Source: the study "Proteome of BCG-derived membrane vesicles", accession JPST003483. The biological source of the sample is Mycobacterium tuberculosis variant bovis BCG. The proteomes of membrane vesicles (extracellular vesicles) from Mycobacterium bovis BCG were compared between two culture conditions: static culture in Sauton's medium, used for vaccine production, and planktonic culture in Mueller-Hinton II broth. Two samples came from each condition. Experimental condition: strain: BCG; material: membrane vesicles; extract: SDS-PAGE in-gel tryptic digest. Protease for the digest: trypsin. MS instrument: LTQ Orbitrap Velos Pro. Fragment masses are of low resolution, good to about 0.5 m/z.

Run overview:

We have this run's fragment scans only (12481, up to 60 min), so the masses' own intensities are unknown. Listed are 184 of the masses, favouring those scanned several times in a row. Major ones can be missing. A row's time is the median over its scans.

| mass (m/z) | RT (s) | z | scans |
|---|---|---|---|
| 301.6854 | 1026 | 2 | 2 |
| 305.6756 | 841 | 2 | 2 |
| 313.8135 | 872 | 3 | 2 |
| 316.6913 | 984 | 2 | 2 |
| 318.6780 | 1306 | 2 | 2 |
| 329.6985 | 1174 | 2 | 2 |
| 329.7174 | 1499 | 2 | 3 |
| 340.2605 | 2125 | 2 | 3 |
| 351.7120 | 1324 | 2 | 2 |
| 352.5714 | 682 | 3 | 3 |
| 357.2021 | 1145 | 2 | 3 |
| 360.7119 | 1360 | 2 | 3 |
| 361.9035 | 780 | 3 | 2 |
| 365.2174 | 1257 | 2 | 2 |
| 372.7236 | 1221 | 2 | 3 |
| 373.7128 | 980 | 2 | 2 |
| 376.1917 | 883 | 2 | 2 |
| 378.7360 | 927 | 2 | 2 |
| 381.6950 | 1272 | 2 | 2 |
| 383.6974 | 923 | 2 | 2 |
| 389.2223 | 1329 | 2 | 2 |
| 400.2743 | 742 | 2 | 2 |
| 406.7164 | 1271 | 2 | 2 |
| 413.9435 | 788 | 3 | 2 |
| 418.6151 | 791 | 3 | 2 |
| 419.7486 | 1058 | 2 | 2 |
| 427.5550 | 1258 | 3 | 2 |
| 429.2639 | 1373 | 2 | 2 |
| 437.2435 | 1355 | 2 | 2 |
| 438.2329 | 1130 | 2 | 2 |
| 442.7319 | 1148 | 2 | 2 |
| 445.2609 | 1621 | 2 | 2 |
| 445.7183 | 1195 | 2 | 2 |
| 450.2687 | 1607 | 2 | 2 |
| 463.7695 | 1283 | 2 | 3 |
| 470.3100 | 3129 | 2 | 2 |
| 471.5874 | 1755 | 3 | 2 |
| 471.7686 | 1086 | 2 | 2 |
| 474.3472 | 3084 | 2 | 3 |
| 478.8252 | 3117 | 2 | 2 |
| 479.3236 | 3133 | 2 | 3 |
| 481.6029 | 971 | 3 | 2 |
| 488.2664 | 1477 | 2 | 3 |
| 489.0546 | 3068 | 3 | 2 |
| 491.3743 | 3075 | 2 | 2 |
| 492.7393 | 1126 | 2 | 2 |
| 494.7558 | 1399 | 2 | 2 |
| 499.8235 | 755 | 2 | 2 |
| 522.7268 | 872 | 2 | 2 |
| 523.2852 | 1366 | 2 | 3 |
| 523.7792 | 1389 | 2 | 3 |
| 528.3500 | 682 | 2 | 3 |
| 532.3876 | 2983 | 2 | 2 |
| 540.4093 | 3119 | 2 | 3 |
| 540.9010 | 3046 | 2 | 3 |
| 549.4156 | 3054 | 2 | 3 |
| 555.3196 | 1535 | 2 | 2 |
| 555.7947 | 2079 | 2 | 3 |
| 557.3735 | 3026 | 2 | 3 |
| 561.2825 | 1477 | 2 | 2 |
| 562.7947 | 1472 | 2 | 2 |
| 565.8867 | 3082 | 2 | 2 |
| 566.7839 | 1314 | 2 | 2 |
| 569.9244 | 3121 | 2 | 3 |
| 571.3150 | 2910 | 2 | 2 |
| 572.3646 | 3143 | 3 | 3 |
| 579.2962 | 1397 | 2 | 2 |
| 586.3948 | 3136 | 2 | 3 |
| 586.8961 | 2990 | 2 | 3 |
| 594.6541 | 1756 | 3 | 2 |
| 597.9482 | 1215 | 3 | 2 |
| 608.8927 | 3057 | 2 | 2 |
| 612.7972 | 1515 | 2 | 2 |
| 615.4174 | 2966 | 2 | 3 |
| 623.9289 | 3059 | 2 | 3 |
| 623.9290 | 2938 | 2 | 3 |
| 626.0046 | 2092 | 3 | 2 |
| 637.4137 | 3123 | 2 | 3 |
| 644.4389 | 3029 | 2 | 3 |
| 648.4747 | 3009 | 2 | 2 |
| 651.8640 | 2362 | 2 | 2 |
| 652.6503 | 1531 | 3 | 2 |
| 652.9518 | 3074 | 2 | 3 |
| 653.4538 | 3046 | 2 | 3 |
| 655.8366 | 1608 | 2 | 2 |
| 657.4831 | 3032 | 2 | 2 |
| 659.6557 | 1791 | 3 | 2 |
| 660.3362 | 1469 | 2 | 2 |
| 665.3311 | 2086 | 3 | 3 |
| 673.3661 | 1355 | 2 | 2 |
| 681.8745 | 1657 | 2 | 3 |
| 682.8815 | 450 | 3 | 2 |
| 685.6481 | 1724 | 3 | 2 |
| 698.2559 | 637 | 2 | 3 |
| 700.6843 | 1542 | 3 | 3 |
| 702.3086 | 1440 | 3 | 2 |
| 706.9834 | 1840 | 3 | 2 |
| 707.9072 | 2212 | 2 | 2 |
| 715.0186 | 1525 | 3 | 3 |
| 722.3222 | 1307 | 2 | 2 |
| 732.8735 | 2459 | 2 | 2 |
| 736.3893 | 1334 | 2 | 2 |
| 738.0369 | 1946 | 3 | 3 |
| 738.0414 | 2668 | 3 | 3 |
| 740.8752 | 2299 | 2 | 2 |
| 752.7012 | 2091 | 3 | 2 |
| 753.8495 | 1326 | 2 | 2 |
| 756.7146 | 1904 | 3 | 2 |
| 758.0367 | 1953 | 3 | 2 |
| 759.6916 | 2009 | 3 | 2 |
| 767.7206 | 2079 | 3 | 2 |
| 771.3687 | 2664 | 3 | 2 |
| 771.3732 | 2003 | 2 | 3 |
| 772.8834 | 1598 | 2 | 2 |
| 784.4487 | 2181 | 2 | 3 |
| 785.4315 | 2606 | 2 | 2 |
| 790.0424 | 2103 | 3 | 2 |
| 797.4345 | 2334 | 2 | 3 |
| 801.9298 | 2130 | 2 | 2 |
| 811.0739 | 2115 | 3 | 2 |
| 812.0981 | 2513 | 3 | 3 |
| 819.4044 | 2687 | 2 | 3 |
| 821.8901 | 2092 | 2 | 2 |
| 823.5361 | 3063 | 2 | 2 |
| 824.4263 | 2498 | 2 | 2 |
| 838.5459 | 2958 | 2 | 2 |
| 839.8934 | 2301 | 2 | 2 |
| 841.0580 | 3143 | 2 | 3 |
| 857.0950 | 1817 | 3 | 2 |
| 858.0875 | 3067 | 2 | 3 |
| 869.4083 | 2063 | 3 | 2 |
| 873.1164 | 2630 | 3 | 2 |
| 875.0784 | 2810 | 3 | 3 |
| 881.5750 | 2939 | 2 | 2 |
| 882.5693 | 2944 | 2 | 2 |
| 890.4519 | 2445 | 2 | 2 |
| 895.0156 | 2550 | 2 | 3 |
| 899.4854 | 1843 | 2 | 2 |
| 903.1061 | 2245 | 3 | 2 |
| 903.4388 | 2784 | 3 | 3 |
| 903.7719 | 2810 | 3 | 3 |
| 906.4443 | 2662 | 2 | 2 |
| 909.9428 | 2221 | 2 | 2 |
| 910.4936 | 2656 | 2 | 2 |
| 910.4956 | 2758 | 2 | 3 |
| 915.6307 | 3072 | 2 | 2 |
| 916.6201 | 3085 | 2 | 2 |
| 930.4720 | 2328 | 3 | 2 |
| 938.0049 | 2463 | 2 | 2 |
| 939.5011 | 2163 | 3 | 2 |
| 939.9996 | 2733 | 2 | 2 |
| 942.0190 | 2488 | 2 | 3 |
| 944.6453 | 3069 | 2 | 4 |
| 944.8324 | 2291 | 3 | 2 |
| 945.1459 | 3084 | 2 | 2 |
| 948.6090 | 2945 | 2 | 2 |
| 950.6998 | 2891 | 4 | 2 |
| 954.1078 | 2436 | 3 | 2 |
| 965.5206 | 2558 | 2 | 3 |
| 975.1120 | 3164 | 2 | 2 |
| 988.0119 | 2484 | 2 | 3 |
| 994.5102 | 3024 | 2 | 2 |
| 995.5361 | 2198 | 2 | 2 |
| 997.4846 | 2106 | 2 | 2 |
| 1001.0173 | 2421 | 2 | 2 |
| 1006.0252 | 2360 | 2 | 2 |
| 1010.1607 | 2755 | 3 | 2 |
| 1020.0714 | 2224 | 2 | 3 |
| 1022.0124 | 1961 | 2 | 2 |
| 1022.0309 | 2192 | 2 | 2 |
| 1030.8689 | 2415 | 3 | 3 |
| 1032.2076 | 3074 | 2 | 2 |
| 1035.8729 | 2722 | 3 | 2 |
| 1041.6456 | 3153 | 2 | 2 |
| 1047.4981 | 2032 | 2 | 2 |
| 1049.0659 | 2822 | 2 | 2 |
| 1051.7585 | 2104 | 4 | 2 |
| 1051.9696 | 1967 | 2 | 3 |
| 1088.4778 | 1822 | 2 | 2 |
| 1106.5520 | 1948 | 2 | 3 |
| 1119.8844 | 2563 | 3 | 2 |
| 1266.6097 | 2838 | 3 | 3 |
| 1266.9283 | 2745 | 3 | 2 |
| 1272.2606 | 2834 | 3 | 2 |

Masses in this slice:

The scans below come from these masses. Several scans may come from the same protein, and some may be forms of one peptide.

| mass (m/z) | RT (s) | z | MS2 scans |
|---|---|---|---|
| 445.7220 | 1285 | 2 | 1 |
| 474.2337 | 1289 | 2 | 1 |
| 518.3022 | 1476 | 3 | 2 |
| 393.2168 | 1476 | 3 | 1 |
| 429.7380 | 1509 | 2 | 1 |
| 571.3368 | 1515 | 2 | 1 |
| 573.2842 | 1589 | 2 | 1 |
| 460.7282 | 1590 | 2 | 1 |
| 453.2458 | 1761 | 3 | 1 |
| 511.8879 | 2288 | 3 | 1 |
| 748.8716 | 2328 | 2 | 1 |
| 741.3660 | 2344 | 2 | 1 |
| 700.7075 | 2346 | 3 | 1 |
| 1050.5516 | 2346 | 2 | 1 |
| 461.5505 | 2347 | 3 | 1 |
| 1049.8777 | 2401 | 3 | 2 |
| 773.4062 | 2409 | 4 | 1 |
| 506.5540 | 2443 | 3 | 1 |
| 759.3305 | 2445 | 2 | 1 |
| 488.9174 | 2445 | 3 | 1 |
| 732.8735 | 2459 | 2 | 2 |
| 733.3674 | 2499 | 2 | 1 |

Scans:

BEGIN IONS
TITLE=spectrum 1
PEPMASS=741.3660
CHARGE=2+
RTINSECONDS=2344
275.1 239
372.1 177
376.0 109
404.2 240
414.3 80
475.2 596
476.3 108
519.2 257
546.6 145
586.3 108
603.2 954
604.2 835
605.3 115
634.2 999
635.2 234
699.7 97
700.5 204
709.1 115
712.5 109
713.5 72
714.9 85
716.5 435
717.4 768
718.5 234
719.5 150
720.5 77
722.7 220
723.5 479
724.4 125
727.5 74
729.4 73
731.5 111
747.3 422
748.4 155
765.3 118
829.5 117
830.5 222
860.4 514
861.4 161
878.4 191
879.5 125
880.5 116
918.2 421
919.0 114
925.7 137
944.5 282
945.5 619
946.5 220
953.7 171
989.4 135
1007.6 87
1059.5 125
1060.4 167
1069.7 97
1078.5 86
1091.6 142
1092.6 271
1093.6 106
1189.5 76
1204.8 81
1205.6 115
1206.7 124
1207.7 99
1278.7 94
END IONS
Proposed peptides:
- EFLM[Oxidation]DLLQ[Deamidated]AEAGK | 99%
Fragment matches: y3 at 275.1 | b3-H2O at 372.1 | y4 at 404.2 | y5 at 475.2 | y5 13C at 476.3 | b4-H2O at 519.2 | y11++ at 603.2 | b5-H2O at 634.2 | b5-H2O 13C at 635.2 | y7 at 717.4 | y7 13C at 718.5 | b6-H2O at 747.3 | b6-H2O 13C at 748.4 | b6 at 765.3 | y8 at 830.5 | b7-H2O at 860.4 | b7-H2O 13C at 861.4 | b7 at 878.4 | b7 13C at 879.5 | y9 at 945.5 | y9 13C at 946.5 | b8-H2O at 989.4 | b8 at 1007.6 | b9-H2O at 1060.4 | b9 at 1078.5 | y10 at 1092.6 | y10 13C at 1093.6 | b10-H2O at 1189.5 | y11 at 1205.6 | b11 at 1278.7

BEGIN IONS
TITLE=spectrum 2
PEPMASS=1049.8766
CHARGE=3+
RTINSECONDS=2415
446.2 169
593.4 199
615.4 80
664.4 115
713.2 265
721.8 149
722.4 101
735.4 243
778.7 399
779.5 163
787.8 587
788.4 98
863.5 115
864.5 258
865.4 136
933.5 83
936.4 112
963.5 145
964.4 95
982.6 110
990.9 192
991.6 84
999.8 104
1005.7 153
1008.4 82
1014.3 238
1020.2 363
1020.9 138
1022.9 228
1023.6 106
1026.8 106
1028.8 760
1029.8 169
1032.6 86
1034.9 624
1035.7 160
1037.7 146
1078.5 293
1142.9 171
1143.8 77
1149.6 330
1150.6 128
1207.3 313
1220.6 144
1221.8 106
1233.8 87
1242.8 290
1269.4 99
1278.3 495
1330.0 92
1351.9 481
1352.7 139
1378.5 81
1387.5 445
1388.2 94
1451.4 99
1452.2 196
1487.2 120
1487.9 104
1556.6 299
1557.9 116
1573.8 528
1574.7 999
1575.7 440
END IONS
Proposed peptides:
- [Carbamidomethyl]-TIDEVFTGKPLTTIPVGTAADVEAAFAEAR | 35%
- TIDE[Carbamidomethyl]VFTGKPLTTIPVGTAADVEAAFAEAR | 15%
- TIDEVFTGK[Carbamidomethyl]PLTTIPVGTAADVEAAFAEAR | 10%
- TID[Carbamidomethyl]EVFTGKPLTTIPVGTAADVEAAFAEAR | 10%
Localization is not certain.
Fragment matches (first sequence): y4 at 446.2 | y5 at 593.4 | b5 at 615.4 | y6 at 664.4 | y7 at 735.4 | y16++ or b14++ at 787.8 | b7 at 863.5 | y8 at 864.5 | y8 13C at 865.4 | y9 at 963.5 | b20-H2O++ at 1026.8 | y10 at 1078.5 | b22++ or y23++ at 1142.9 | y11 at 1149.6 | y11 13C at 1150.6 | b23++ at 1207.3 | y12 at 1220.6 | y12 13C at 1221.8 | b24-H2O++ at 1233.8 | b24++ at 1242.8 | b25-H2O++ at 1269.4 | b25++ at 1278.3 | b26++ at 1351.9 | y14 or b27-H2O++ at 1378.5 | b27++ at 1387.5 | b29++ at 1487.2 | b14 at 1573.8 | y16 at 1574.7 | y16 13C at 1575.7

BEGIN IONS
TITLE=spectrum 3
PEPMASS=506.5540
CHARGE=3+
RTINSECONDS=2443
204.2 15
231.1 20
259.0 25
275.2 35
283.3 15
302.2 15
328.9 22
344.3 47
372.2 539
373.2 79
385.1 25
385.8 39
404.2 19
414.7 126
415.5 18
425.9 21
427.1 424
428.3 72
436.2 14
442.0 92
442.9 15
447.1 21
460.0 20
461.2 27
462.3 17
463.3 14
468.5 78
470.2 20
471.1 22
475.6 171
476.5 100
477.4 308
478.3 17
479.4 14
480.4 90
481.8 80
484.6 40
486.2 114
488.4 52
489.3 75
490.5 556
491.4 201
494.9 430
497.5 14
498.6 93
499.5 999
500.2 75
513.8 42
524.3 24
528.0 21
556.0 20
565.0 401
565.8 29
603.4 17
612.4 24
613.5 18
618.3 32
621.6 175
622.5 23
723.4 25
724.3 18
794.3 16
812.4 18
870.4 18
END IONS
Proposed peptides: no peptide assigned

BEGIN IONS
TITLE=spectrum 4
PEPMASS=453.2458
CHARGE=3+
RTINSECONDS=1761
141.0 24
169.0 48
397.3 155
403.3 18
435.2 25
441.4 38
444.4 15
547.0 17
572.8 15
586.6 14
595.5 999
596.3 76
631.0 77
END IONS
Proposed peptides:
- PAPSAEVFDRLR | 90%
Fragment matches: a2 at 141.0 | b2 at 169.0 | y10+++ at 397.3 | y3 at 444.4 | y10++ at 595.5 | y11++ at 631.0

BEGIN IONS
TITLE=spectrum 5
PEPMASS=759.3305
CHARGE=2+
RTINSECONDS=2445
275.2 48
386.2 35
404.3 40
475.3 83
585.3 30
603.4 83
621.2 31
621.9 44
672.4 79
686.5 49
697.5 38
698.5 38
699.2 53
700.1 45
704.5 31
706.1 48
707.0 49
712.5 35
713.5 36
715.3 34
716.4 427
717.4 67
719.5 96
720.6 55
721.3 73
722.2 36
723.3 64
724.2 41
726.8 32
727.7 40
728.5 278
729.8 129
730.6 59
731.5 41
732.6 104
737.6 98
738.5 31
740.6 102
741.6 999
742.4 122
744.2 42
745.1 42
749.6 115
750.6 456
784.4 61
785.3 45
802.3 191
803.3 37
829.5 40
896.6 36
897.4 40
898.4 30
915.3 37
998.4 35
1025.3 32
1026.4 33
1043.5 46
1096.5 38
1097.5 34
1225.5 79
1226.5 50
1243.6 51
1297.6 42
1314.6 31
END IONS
Against scan 1, this peptide measures about 35.93 Da heavier. Shared peaks include scan 1's y3, y4 and y5. Moved by the same mass: scan 1's b8 to 1043.5, b11 to 1314.6.
Proposed peptides:
- EFLMDLLQAEAGK with an iron(III) ion in place of three protons (+52.911 Da); the site is not settled | 90%
Fragment matches: y3 at 275.2 | y4-H2O at 386.2 | y4 at 404.3 | y5 at 475.3 | y6-H2O at 585.3 | y6 at 603.4 | y7 at 716.4 | y7 13C at 717.4 | p-H2O++ at 750.6 | b6 at 802.3 | b6 13C at 803.3 | y8 at 829.5 | b7-H2O at 897.4 | b7 at 915.3 | b8-NH3 at 1026.4 | b8 at 1043.5 | b9-H2O at 1096.5 | b10-H2O at 1225.5 | b10 at 1243.6 | b11-NH3 at 1297.6 | b11 at 1314.6

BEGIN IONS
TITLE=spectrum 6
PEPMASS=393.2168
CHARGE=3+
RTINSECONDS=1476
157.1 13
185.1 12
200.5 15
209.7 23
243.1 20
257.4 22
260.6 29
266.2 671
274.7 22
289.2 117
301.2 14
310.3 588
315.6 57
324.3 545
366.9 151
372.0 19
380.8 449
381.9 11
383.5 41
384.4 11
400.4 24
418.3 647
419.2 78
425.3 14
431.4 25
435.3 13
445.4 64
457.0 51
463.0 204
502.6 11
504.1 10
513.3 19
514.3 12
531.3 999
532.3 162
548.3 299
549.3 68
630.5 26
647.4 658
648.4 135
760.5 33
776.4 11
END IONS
Proposed peptides:
- YRDLVIENR | 99%
Fragment matches: y3++ at 209.7 | y4++ at 266.2 | b4++ at 274.7 | y2 at 289.2 | b5++ at 324.3 | b6++ at 380.8 | y3 at 418.3 | y3 13C at 419.2 | b3 at 435.3 | b7++ at 445.4 | y4 at 531.3 | y4 13C at 532.3 | b4 at 548.3 | b4 13C at 549.3 | y5 at 630.5 | b5 at 647.4 | b5 13C at 648.4 | b6 at 760.5

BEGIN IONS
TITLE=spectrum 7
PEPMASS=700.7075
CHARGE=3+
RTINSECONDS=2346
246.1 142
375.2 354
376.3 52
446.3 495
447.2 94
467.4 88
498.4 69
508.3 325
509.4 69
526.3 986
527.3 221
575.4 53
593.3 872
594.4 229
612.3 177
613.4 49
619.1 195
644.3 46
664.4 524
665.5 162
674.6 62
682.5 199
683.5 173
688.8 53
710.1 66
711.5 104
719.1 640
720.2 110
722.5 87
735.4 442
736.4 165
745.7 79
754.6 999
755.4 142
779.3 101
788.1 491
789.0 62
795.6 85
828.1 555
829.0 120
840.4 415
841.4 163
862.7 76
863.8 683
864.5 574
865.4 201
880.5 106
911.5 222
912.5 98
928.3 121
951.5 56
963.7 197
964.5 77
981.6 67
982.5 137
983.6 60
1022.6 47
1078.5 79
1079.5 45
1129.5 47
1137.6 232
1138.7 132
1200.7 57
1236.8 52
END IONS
Proposed peptides:
- PLTTIPVGTAADVEAAFAEAR | 99%
Fragment matches: y2 at 246.1 | y3 at 375.2 | y3 13C at 376.3 | y4 at 446.3 | y4 13C at 447.2 | b10-H2O++ at 467.4 | a5 at 498.4 | b5-H2O at 508.3 | b5-H2O 13C at 509.4 | b5 at 526.3 | b5 13C at 527.3 | y5 at 593.3 | y5 13C at 594.4 | b13++ at 619.1 | y6 at 664.4 | y6 13C at 665.5 | b14-H2O++ at 674.6 | b15-H2O++ at 710.1 | b15++ at 719.1 | b7 at 722.5 | y7 at 735.4 | y7 13C at 736.4 | b16-H2O++ at 745.7 | b16++ at 754.6 | y16++ at 788.1 | b17++ at 828.1 | b9-H2O at 862.7 | b18++ at 863.8 | y8 at 864.5 | y8 13C at 865.4 | b9 at 880.5 | b19++ at 928.3 | b10 at 951.5 | b20++ or y9 at 963.7 | b11 at 1022.6 | y10 at 1078.5 | y10 13C at 1079.5 | b12 at 1137.6 | b12 13C at 1138.7 | b13 at 1236.8

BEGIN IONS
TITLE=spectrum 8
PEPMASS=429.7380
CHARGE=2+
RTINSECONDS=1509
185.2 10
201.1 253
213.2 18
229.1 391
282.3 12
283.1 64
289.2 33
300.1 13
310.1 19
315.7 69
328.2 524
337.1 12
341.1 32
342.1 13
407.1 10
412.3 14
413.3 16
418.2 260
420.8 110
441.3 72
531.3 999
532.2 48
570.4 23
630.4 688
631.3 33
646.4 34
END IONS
Compared with scan 6, this peptide measures about 319.17 Da lighter. Shared peaks include scan 6's y2, y3, y4 and y5. Shifted by that mass: scan 6's b4 to 229.1 (b2 here), b5 to 328.2 (b3 here), b6 to 441.3 (b4 here).
Proposed peptides:
- DLVIENR | 99%
Fragment matches: a2 at 201.1 | b2 at 229.1 | y2 at 289.2 | y5++ at 315.7 | b3 at 328.2 | y3 at 418.2 | p-H2O++ at 420.8 | b4 at 441.3 | y4 at 531.3 | y4 13C at 532.2 | b5 at 570.4 | y5 at 630.4 | y5 13C at 631.3

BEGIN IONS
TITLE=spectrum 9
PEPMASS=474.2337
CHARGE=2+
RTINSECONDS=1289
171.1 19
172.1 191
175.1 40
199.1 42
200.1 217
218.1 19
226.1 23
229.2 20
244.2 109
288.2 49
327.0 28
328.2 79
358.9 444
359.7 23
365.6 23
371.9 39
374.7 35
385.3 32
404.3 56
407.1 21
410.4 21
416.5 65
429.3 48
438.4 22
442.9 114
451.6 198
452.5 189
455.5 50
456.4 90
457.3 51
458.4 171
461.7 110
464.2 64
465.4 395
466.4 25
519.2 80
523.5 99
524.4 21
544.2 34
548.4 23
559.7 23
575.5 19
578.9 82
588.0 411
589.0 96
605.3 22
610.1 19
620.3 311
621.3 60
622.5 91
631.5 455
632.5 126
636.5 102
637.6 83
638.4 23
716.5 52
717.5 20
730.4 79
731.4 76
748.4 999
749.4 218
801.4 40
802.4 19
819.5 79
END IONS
Proposed peptides:
- [Carbamidomethyl]-AAQTDWAK | 75%
Fragment matches: a2 at 172.1 | b2 at 200.1 | y2 at 218.1 | b3 at 328.2 | y6++ at 374.7 | y3 at 404.3 | b4 at 429.3 | p-H2O++ at 465.4 | y4 at 519.2 | b5 at 544.2 | y5 at 620.3 | y5 13C at 621.3 | y6 at 748.4 | y6 13C at 749.4 | y7 at 819.5

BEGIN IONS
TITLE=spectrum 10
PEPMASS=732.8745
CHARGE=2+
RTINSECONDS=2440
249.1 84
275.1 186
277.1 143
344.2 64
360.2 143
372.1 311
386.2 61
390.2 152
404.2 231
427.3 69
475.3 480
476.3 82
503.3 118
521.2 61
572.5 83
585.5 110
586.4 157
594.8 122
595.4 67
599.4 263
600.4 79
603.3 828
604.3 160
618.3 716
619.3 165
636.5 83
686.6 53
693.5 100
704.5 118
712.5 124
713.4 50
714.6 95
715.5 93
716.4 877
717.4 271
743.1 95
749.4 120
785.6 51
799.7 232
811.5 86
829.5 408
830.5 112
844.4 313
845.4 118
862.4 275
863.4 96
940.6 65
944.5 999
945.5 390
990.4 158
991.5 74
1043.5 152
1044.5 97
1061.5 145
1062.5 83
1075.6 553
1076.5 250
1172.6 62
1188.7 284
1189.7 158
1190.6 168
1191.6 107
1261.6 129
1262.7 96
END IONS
Against scan 5, the neutral mass is about 52.91 Da lighter. Shared peaks include that scan's y3, y4, y5, y6, y7 and y8. Moved by the same mass: that scan's b6 to 749.4, b7 to 862.4, b8 to 990.4, b10 to 1190.6, b11 to 1261.6.
Proposed peptides:
- EFLMDLLQAEAGK | 99%
Fragment matches: a2 at 249.1 | y3 at 275.1 | b2 at 277.1 | b3-H2O at 372.1 | y4-H2O at 386.2 | b3 at 390.2 | y4 at 404.2 | y5 at 475.3 | y5 13C at 476.3 | b4-H2O at 503.3 | b4 at 521.2 | y11++ at 594.8 | y6 at 603.3 | y6 13C at 604.3 | b5-H2O at 618.3 | b5-H2O 13C at 619.3 | y7 at 716.4 | y7 13C at 717.4 | b6 at 749.4 | y8-H2O at 811.5 | y8 at 829.5 | y8 13C at 830.5 | b7-H2O at 844.4 | b7-H2O 13C at 845.4 | b7 at 862.4 | b7 13C at 863.4 | y9 at 944.5 | y9 13C at 945.5 | b8 at 990.4 | b8 13C at 991.5 | b9-H2O at 1043.5 | b9 at 1061.5 | b9 13C at 1062.5 | y10 at 1075.6 | y10 13C at 1076.5 | b10-H2O at 1172.6 | y11 at 1188.7 | y11 13C at 1189.7 | b10 at 1190.6 | b10 13C at 1191.6 | b11 at 1261.6 | b11 13C at 1262.7

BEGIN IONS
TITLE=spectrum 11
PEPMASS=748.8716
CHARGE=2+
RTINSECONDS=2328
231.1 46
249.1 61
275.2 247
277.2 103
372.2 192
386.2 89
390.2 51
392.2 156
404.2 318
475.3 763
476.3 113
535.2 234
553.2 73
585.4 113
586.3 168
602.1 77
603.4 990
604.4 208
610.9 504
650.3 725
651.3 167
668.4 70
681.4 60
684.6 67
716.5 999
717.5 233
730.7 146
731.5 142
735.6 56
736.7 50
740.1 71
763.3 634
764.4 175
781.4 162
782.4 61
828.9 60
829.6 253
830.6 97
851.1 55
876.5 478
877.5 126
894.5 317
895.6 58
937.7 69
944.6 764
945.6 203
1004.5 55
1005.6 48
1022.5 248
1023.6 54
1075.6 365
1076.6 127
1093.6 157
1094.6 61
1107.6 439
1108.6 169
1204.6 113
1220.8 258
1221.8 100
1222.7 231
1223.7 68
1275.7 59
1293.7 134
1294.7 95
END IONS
Relative to scan 10, the neutral mass is about 31.99 Da heavier. The peaks in common include that scan's b3, y3, y4, y5, y6, y7, y8 and y9. Shifted by that mass: scan 10's b4 to 553.2, b6 to 781.4, b7 to 894.5, b8 to 1022.5, b9 to 1093.6.
Proposed peptides:
- EFLM[Dioxidation]DLLQAEAGK | 90%
Fragment matches: a2 at 249.1 | y3 at 275.2 | b2 at 277.2 | b3-H2O at 372.2 | y4-H2O at 386.2 | b3 at 390.2 | y4 at 404.2 | y5 at 475.3 | y5 13C at 476.3 | b4-H2O at 535.2 | b4 at 553.2 | y6-H2O at 585.4 | y6-NH3 at 586.3 | y6 at 603.4 | y6 13C at 604.4 | y11++ at 610.9 | b5-H2O at 650.3 | b5-H2O 13C at 651.3 | b5 at 668.4 | y12++ at 684.6 | y7 at 716.5 | y7 13C at 717.5 | p-H2O++ at 740.1 | b6-H2O at 763.3 | b6-H2O 13C at 764.4 | b6 at 781.4 | b6 13C at 782.4 | y8 at 829.6 | y8 13C at 830.6 | b7-H2O at 876.5 | b7-H2O 13C at 877.5 | b7 at 894.5 | b7 13C at 895.6 | y9 at 944.6 | y9 13C at 945.6 | b8-H2O at 1004.5 | b8 at 1022.5 | b8 13C at 1023.6 | b9-H2O at 1075.6 | b9-H2O 13C at 1076.6 | b9 at 1093.6 | b9 13C at 1094.6 | y10 at 1107.6 | y10 13C at 1108.6 | b10-H2O at 1204.6 | y11 at 1220.8 | y11 13C at 1221.8 | b10 at 1222.7 | b10 13C at 1223.7 | b11-H2O at 1275.7 | b11 at 1293.7 | b11 13C at 1294.7

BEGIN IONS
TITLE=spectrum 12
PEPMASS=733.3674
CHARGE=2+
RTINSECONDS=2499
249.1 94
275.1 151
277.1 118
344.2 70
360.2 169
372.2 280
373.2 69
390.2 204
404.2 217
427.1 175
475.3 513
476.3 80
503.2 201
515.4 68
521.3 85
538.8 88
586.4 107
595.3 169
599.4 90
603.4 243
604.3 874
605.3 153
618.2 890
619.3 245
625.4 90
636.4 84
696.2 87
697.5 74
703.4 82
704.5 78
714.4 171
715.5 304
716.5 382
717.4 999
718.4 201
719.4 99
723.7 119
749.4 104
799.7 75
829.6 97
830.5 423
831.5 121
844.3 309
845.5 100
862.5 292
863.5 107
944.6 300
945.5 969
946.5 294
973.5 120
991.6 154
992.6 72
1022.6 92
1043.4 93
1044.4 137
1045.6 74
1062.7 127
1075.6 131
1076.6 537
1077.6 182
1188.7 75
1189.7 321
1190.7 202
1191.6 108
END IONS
Against scan 10, this peptide measures about 0.99 Da heavier. Recurring here: that scan's b2, b3, b4, b6, b7, y3, y4 and y5.
Proposed peptides:
- EFLMDLLQ[Deamidated]AEAGK | 99%
Fragment matches: a2 at 249.1 | y3 at 275.1 | b2 at 277.1 | b3-H2O at 372.2 | b3 at 390.2 | y4 at 404.2 | y5 at 475.3 | y5 13C at 476.3 | b4 at 521.3 | y10++ at 538.8 | y6-H2O or y11-H2O++ at 586.4 | y6 at 604.3 | y6 13C at 605.3 | b5-H2O at 618.2 | b5-H2O 13C at 619.3 | b5 at 636.4 | y7 at 717.4 | y7 13C at 718.4 | b6 at 749.4 | y8 at 830.5 | y8 13C at 831.5 | b7 at 862.5 | b7 13C at 863.5 | y9 at 945.5 | y9 13C at 946.5 | b8-H2O at 973.5 | b8 at 991.6 | b8 13C at 992.6 | b9 at 1062.7 | y10 at 1076.6 | y10 13C at 1077.6 | y11 at 1189.7 | y11 13C at 1190.7

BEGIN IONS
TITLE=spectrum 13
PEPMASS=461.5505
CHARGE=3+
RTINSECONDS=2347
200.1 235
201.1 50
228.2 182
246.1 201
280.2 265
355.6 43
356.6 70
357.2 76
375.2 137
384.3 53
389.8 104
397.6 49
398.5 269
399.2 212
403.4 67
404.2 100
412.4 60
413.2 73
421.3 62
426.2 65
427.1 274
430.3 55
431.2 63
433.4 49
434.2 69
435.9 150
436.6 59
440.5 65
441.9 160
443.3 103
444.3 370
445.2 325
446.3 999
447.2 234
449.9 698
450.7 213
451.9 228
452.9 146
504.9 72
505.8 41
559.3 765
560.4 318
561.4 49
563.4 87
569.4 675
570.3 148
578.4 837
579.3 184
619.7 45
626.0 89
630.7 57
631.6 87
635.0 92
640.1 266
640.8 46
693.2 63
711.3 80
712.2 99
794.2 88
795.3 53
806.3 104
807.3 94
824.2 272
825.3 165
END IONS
Proposed peptides:
- NLDLDSIIAEVK with an iron(III) ion in place of three protons (+52.911 Da); the site is not settled | 90%
Fragment matches: a2 at 200.1 | b2 at 228.2 | y2 at 246.1 | y5++ at 280.2 | y3-H2O at 357.2 | y3 at 375.2 | y4 at 446.3 | y4 13C at 447.2 | b9++ at 504.9 | y5 at 559.3 | y5 13C at 560.4 | b10++ at 569.4 | y10++ at 578.4 | y11-H2O++ at 626.0 | y11++ at 635.0 | b6-H2O at 693.2 | b6 at 711.3 | b7-H2O at 806.3 | b7 at 824.2 | b7 13C at 825.3

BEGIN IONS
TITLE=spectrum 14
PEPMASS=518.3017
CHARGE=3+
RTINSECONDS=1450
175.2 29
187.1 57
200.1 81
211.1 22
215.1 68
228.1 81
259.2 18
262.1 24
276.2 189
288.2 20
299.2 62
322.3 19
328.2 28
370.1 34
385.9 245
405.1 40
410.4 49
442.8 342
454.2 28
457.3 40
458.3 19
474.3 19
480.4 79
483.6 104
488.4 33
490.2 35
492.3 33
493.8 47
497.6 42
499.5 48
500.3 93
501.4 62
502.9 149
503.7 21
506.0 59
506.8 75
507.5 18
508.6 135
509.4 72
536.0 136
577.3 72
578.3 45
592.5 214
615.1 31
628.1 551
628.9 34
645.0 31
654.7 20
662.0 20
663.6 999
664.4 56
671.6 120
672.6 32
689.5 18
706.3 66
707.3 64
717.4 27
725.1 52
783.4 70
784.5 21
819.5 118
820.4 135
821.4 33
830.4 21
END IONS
Proposed peptides:
- NLAAIK[Carbamidomethyl]DVAARPTR | 70%
- NLAAIKD[Carbamidomethyl]VAARPTR | 15%
Localization is not certain.
Fragment matches (first sequence): y1 at 175.2 | a2 at 200.1 | b2-NH3 at 211.1 | b2 at 228.1 | y2 at 276.2 | b3 at 299.2 | b4 at 370.1 | y7++ at 385.9 | y12+++ at 442.8 | y9++ at 536.0 | y10++ at 592.5 | y11++ at 628.1 | y12++ at 663.6 | b7 at 783.4 | b7 13C at 784.5

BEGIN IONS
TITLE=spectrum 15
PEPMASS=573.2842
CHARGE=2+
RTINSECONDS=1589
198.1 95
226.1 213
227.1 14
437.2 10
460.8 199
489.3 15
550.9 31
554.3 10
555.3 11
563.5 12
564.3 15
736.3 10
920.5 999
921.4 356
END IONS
Proposed peptides:
- [Carbamidomethyl]-PAPSAEVFDR | 35%
Fragment matches: a2 at 198.1 | b2 at 226.1 | y3 at 437.2 | y8++ at 460.8 | y8 at 920.5 | y8 13C at 921.4

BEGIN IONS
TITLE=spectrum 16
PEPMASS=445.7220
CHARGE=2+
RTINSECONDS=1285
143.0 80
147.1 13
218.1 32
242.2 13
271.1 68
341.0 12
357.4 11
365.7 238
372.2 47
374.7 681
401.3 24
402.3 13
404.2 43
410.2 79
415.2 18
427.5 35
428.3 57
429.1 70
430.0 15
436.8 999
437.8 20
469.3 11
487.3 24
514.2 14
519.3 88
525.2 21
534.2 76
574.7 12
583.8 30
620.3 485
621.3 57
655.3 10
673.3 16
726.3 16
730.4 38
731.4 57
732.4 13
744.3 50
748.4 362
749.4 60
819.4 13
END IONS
Proposed peptides:
- AAQTDWAK | 99%
Fragment matches: b2 at 143.0 | y1 at 147.1 | y2 at 218.1 | b3 at 271.1 | y6-H2O++ at 365.7 | b4 at 372.2 | y6++ at 374.7 | y3 at 404.2 | y7++ at 410.2 | p-H2O++ at 436.8 | b5 at 487.3 | y4 at 519.3 | y5 at 620.3 | y5 13C at 621.3 | b6 at 673.3 | b7-H2O at 726.3 | y6-H2O at 730.4 | y6-NH3 at 731.4 | y6-NH3 13C at 732.4 | b7 at 744.3 | y6 at 748.4 | y6 13C at 749.4

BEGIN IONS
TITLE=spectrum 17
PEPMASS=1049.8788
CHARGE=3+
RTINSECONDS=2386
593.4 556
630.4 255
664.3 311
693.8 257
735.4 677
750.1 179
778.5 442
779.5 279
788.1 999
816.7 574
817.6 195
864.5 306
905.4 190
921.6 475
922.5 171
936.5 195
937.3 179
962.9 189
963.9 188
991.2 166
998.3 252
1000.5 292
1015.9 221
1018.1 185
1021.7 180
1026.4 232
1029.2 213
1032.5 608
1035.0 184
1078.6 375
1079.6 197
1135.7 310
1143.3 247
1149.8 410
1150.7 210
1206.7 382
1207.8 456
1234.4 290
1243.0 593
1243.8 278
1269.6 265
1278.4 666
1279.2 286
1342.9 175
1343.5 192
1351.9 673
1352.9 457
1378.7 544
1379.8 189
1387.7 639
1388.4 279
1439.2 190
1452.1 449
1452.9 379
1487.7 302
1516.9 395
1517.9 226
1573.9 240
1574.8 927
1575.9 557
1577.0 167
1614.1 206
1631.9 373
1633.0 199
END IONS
Proposed peptides:
- [Carbamidomethyl]-TIDEVFTGKPLTTIPVGTAADVEAAFAEAR | 20%
- TIDEVFTGK[Carbamidomethyl]PLTTIPVGTAADVEAAFAEAR | 15%
- TIDE[Carbamidomethyl]VFTGKPLTTIPVGTAADVEAAFAEAR | 15%
- TID[Carbamidomethyl]EVFTGKPLTTIPVGTAADVEAAFAEAR | 10%
Localization is not certain.
Fragment matches (first sequence): y5 at 593.4 | y6 at 664.3 | y7 at 735.4 | y16++ at 788.1 | y8 at 864.5 | y27+++ at 921.6 | b19++ at 1000.5 | y10 at 1078.6 | y10 13C at 1079.6 | y11 at 1149.8 | y11 13C at 1150.7 | b24++ at 1243.0 | b25++ at 1278.4 | b26-H2O++ at 1342.9 | b26++ at 1351.9 | y14 at 1378.7 | y14 13C at 1379.8 | b27++ at 1387.7 | y28++ at 1439.2 | b28++ at 1452.1 | b29++ at 1487.7 | b14 at 1573.9 | y16 at 1574.8 | y16 13C at 1575.9

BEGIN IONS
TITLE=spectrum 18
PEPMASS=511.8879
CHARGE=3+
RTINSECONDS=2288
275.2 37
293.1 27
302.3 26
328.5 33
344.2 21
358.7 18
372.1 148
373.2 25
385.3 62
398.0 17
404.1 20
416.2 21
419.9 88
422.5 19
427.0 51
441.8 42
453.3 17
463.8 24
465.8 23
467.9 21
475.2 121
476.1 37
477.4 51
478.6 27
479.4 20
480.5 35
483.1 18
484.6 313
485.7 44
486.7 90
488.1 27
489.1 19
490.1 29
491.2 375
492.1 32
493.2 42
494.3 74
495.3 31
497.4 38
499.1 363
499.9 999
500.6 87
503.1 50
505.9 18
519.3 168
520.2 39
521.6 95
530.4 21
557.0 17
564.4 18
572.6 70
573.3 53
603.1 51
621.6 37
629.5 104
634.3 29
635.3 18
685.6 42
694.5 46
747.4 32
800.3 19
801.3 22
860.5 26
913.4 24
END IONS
Compared with scan 5, this peptide measures about 16.00 Da heavier. Shared peaks include scan 5's y3, y4 and y5.
Proposed peptides:
- EFLM[Oxidation]DLLQAEAGK, carrying an iron(III) ion in place of three protons (+52.911 Da) at an undetermined site | 90%
Fragment matches: y3 at 275.2 | y6++ at 302.3 | b3-H2O at 372.1 | b3-H2O 13C at 373.2 | y4 at 404.1 | y5 at 475.2 | y5 13C at 476.1 | y9++ at 499.1 | b4-H2O at 519.3 | b4-H2O 13C at 520.2 | y11++ at 629.5

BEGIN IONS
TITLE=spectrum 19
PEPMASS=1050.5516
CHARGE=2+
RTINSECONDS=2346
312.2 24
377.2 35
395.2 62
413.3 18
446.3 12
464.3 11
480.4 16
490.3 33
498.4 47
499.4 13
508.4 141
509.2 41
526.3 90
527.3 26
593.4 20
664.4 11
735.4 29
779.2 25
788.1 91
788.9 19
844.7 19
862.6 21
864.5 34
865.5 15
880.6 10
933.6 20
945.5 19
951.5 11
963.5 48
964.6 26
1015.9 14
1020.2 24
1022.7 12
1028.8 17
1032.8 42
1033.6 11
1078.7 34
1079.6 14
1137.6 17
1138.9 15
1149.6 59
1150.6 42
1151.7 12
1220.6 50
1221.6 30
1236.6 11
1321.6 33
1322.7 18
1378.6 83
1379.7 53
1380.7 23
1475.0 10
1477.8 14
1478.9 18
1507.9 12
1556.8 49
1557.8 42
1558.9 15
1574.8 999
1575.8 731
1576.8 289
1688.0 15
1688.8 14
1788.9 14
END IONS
Same neutral mass as scan 7, at another charge and at about the same time. Shared peaks include that scan's b11, y4, y5, y6, y7, y8, y10 and y16++.
Proposed peptides:
- PLTTIPVGTAADVEAAFAEAR | 99%
Fragment matches: b3 at 312.2 | b4-H2O at 395.2 | y4 at 446.3 | a5 at 498.4 | b5-H2O at 508.4 | b5-H2O 13C at 509.2 | b5 at 526.3 | b5 13C at 527.3 | y5 at 593.4 | y6 at 664.4 | y7 at 735.4 | y16++ at 788.1 | b9-H2O at 862.6 | y8 at 864.5 | y8 13C at 865.5 | b10-H2O at 933.6 | y9 at 963.5 | y9 13C at 964.6 | b11 at 1022.7 | y10 at 1078.7 | y10 13C at 1079.6 | y11 at 1149.6 | y11 13C at 1150.6 | y12 at 1220.6 | y12 13C at 1221.6 | y13 at 1321.6 | y13 13C at 1322.7 | y14 at 1378.6 | y14 13C at 1379.7 | b16 at 1507.9 | y16-H2O at 1556.8 | y16 at 1574.8 | y16 13C at 1575.8

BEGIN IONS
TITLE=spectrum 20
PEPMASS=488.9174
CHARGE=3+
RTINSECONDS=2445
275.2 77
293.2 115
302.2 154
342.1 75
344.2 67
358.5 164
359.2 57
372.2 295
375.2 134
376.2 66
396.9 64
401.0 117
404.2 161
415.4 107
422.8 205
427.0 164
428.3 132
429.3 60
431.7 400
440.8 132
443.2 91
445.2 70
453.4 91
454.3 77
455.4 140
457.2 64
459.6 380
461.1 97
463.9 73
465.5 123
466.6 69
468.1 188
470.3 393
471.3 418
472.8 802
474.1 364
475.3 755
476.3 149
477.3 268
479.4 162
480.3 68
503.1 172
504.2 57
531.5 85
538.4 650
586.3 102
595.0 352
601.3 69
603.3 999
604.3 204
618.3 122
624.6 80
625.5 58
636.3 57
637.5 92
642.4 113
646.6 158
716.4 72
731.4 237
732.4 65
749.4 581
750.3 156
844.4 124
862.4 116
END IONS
Same neutral mass as scan 10, at another charge and at about the same time. Recurring here: scan 10's b6, b7, y3, y4, y5, y6, y7 and y11++.
Proposed peptides:
- EFLMDLLQAEAGK | 99%
Fragment matches: y3 at 275.2 | y6++ at 302.2 | b3-H2O at 372.2 | b6++ at 375.2 | y4 at 404.2 | y8++ at 415.4 | b7++ at 431.7 | y5-H2O at 457.2 | y9++ at 472.8 | y5 at 475.3 | y5 13C at 476.3 | b4-H2O at 503.1 | b4-H2O 13C at 504.2 | b9++ at 531.5 | y10++ at 538.4 | y11++ at 595.0 | y6 at 603.3 | y6 13C at 604.3 | b5-H2O at 618.3 | b5 at 636.3 | y7 at 716.4 | b6-H2O at 731.4 | b6-H2O 13C at 732.4 | b6 at 749.4 | b6 13C at 750.3 | b7-H2O at 844.4 | b7 at 862.4

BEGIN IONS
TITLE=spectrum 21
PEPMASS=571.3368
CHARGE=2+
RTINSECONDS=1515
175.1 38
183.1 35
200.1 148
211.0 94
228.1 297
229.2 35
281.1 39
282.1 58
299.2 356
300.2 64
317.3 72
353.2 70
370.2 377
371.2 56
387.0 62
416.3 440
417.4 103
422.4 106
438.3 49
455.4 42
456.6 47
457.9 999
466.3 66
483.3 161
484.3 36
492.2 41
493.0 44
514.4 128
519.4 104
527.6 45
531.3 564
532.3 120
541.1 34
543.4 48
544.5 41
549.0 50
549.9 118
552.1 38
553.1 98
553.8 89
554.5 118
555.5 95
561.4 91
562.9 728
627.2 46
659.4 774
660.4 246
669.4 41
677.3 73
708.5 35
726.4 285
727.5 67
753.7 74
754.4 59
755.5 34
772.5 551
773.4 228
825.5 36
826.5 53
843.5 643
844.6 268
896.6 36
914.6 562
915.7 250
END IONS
Proposed peptides:
- NLAAIKDVAAR | 99%
Fragment matches: y1 at 175.1 | a2 at 200.1 | b2-NH3 at 211.0 | b2 at 228.1 | b3-H2O at 281.1 | b3-NH3 at 282.1 | b3 at 299.2 | y3 at 317.3 | b4-NH3 at 353.2 | b4 at 370.2 | b4 13C at 371.2 | y4 at 416.3 | y4 13C at 417.4 | y8++ at 422.4 | y9++ at 457.9 | b5-NH3 at 466.3 | b5 at 483.3 | b5 13C at 484.3 | y10++ at 514.4 | y5 at 531.3 | y5 13C at 532.3 | y6 at 659.4 | y6 13C at 660.4 | b7 at 726.4 | b7 13C at 727.5 | y7-H2O at 754.4 | y7 at 772.5 | y7 13C at 773.4 | y8-NH3 at 826.5 | y8 at 843.5 | y8 13C at 844.6 | y9 at 914.6 | y9 13C at 915.7

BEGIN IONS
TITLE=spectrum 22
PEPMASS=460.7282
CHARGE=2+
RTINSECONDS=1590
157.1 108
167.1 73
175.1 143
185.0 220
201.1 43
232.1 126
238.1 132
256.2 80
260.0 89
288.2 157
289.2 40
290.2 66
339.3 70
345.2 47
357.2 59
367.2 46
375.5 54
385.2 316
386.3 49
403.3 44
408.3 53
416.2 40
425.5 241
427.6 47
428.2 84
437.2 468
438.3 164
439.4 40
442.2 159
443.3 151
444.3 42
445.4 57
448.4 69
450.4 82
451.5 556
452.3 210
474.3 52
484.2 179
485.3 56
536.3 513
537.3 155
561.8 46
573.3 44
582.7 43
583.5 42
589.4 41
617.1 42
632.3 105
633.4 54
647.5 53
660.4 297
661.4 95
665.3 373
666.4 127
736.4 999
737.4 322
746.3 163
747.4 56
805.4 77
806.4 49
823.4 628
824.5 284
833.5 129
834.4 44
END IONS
Proposed peptides:
- PSAEVFDR | 99%
Fragment matches: a2 or y1-H2O at 157.1 | b2-H2O at 167.1 | y1 at 175.1 | b2 at 185.0 | b3-H2O at 238.1 | b3 at 256.2 | y2 at 290.2 | a4 at 357.2 | b4-H2O at 367.2 | b4 at 385.2 | b4 13C at 386.3 | y3 at 437.2 | y3 13C at 438.3 | p-H2O++ at 451.5 | b5 at 484.2 | b5 13C at 485.3 | y4 at 536.3 | y4 13C at 537.3 | y5 at 665.3 | y5 13C at 666.4 | y6 at 736.4 | y6 13C at 737.4 | b7 at 746.3 | b7 13C at 747.4 | y7-H2O at 805.4 | y7 at 823.4 | y7 13C at 824.5

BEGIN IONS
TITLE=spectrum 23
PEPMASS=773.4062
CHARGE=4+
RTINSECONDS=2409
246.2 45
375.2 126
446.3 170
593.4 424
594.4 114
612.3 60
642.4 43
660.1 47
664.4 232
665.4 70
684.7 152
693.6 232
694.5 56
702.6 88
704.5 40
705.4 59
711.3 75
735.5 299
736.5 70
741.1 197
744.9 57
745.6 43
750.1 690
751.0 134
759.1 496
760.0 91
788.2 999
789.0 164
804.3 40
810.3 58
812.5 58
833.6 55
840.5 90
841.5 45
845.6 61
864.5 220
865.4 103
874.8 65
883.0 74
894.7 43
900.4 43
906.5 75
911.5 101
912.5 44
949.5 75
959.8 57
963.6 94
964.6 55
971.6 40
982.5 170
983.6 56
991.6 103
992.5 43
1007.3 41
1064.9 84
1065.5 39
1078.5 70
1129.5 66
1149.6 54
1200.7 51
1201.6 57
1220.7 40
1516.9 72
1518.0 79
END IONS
Compared with scan 7, this peptide measures about 990.50 Da heavier. Shared peaks include that scan's y3, y4, y5, y6, y7, y8, y10 and y16++. Moved by the same mass: scan 7's b5 to 1516.9 (b14 here).
Proposed peptides:
- TIDEVFTGKPLTTIPVGTAADVEAAFAEAR | 99%
Fragment matches: y2 at 246.2 | y3 at 375.2 | y4 at 446.3 | y5 at 593.4 | y5 13C at 594.4 | y6 at 664.4 | y6 13C at 665.4 | b13-H2O++ at 693.6 | b13++ at 702.6 | b6 at 705.4 | y7 at 735.5 | y7 13C at 736.5 | b14-H2O++ at 750.1 | b14++ at 759.1 | y16++ at 788.2 | y8 at 864.5 | y8 13C at 865.4 | y9 at 963.6 | y9 13C at 964.6 | b19++ at 971.6 | b9 at 991.6 | b9 13C at 992.5 | b20++ at 1007.3 | b21++ at 1064.9 | y10 at 1078.5 | y11 at 1149.6 | b11 at 1201.6 | y12 at 1220.7 | b14 at 1516.9 | b14 13C at 1518.0

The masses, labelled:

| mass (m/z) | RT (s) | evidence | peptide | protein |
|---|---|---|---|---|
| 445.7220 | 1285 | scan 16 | AAQTDWAK | gabD2 |
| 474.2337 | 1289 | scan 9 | [Carbamidomethyl]-AAQTDWAK (uncertain) | gabD2, if the peptide is right |
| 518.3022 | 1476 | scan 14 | NLAAIK[Carbamidomethyl]DVAARPTR (site uncertain) | gabD2 |
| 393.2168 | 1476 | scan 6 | YRDLVIENR | gabD2 |
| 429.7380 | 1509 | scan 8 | DLVIENR | gabD2 |
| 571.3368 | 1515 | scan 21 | NLAAIKDVAAR | gabD2 |
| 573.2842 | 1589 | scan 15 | [Carbamidomethyl]-PAPSAEVFDR (only a guess) | gabD2, if the peptide is right |
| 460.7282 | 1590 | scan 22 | PSAEVFDR | gabD2 |
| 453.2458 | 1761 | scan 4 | PAPSAEVFDRLR | gabD2 |
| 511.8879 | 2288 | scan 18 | EFLM[Oxidation]DLLQAEAGK plus an iron(III) ion in place of three protons (+52.911 Da), site not determined | gabD2 |
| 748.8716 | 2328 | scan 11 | EFLM[Dioxidation]DLLQAEAGK | gabD2 |
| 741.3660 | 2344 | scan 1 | EFLM[Oxidation]DLLQ[Deamidated]AEAGK | gabD2 |
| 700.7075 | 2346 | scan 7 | PLTTIPVGTAADVEAAFAEAR | gabD2 |
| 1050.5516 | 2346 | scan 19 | PLTTIPVGTAADVEAAFAEAR | gabD2 |
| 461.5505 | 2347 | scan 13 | NLDLDSIIAEVK with an iron(III) ion in place of three protons (+52.911 Da) (unlocalised) | KRT2 of Homo sapiens (or a close relative), a contaminant |
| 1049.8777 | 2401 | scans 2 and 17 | [Carbamidomethyl]-TIDEVFTGKPLTTIPVGTAADVEAAFAEAR (only a guess) | gabD2, if the peptide is right |
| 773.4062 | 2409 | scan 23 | TIDEVFTGKPLTTIPVGTAADVEAAFAEAR | gabD2 |
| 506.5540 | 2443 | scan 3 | unknown | - |
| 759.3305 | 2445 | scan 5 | EFLMDLLQAEAGK + an iron(III) ion in place of three protons (+52.911 Da) (site open) | gabD2 |
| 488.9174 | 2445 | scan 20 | EFLMDLLQAEAGK | gabD2 |
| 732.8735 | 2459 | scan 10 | EFLMDLLQAEAGK | gabD2 |
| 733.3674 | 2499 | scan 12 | EFLMDLLQ[Deamidated]AEAGK | gabD2 |

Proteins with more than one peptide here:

- Scans 1, 4, 5, 6, 7, 8, 10, 11, 12, 14, 16, 18, 19, 20, 21, 22 and 23: 10 peptides of Putative succinate-semialdehyde dehydrogenase [NADP(+)] 2 (gabD2, P9WNX7). These scans cover residues 2-65 and 78-99 of its 518 residues. Scans 2, 9, 15 and 17 may belong here too.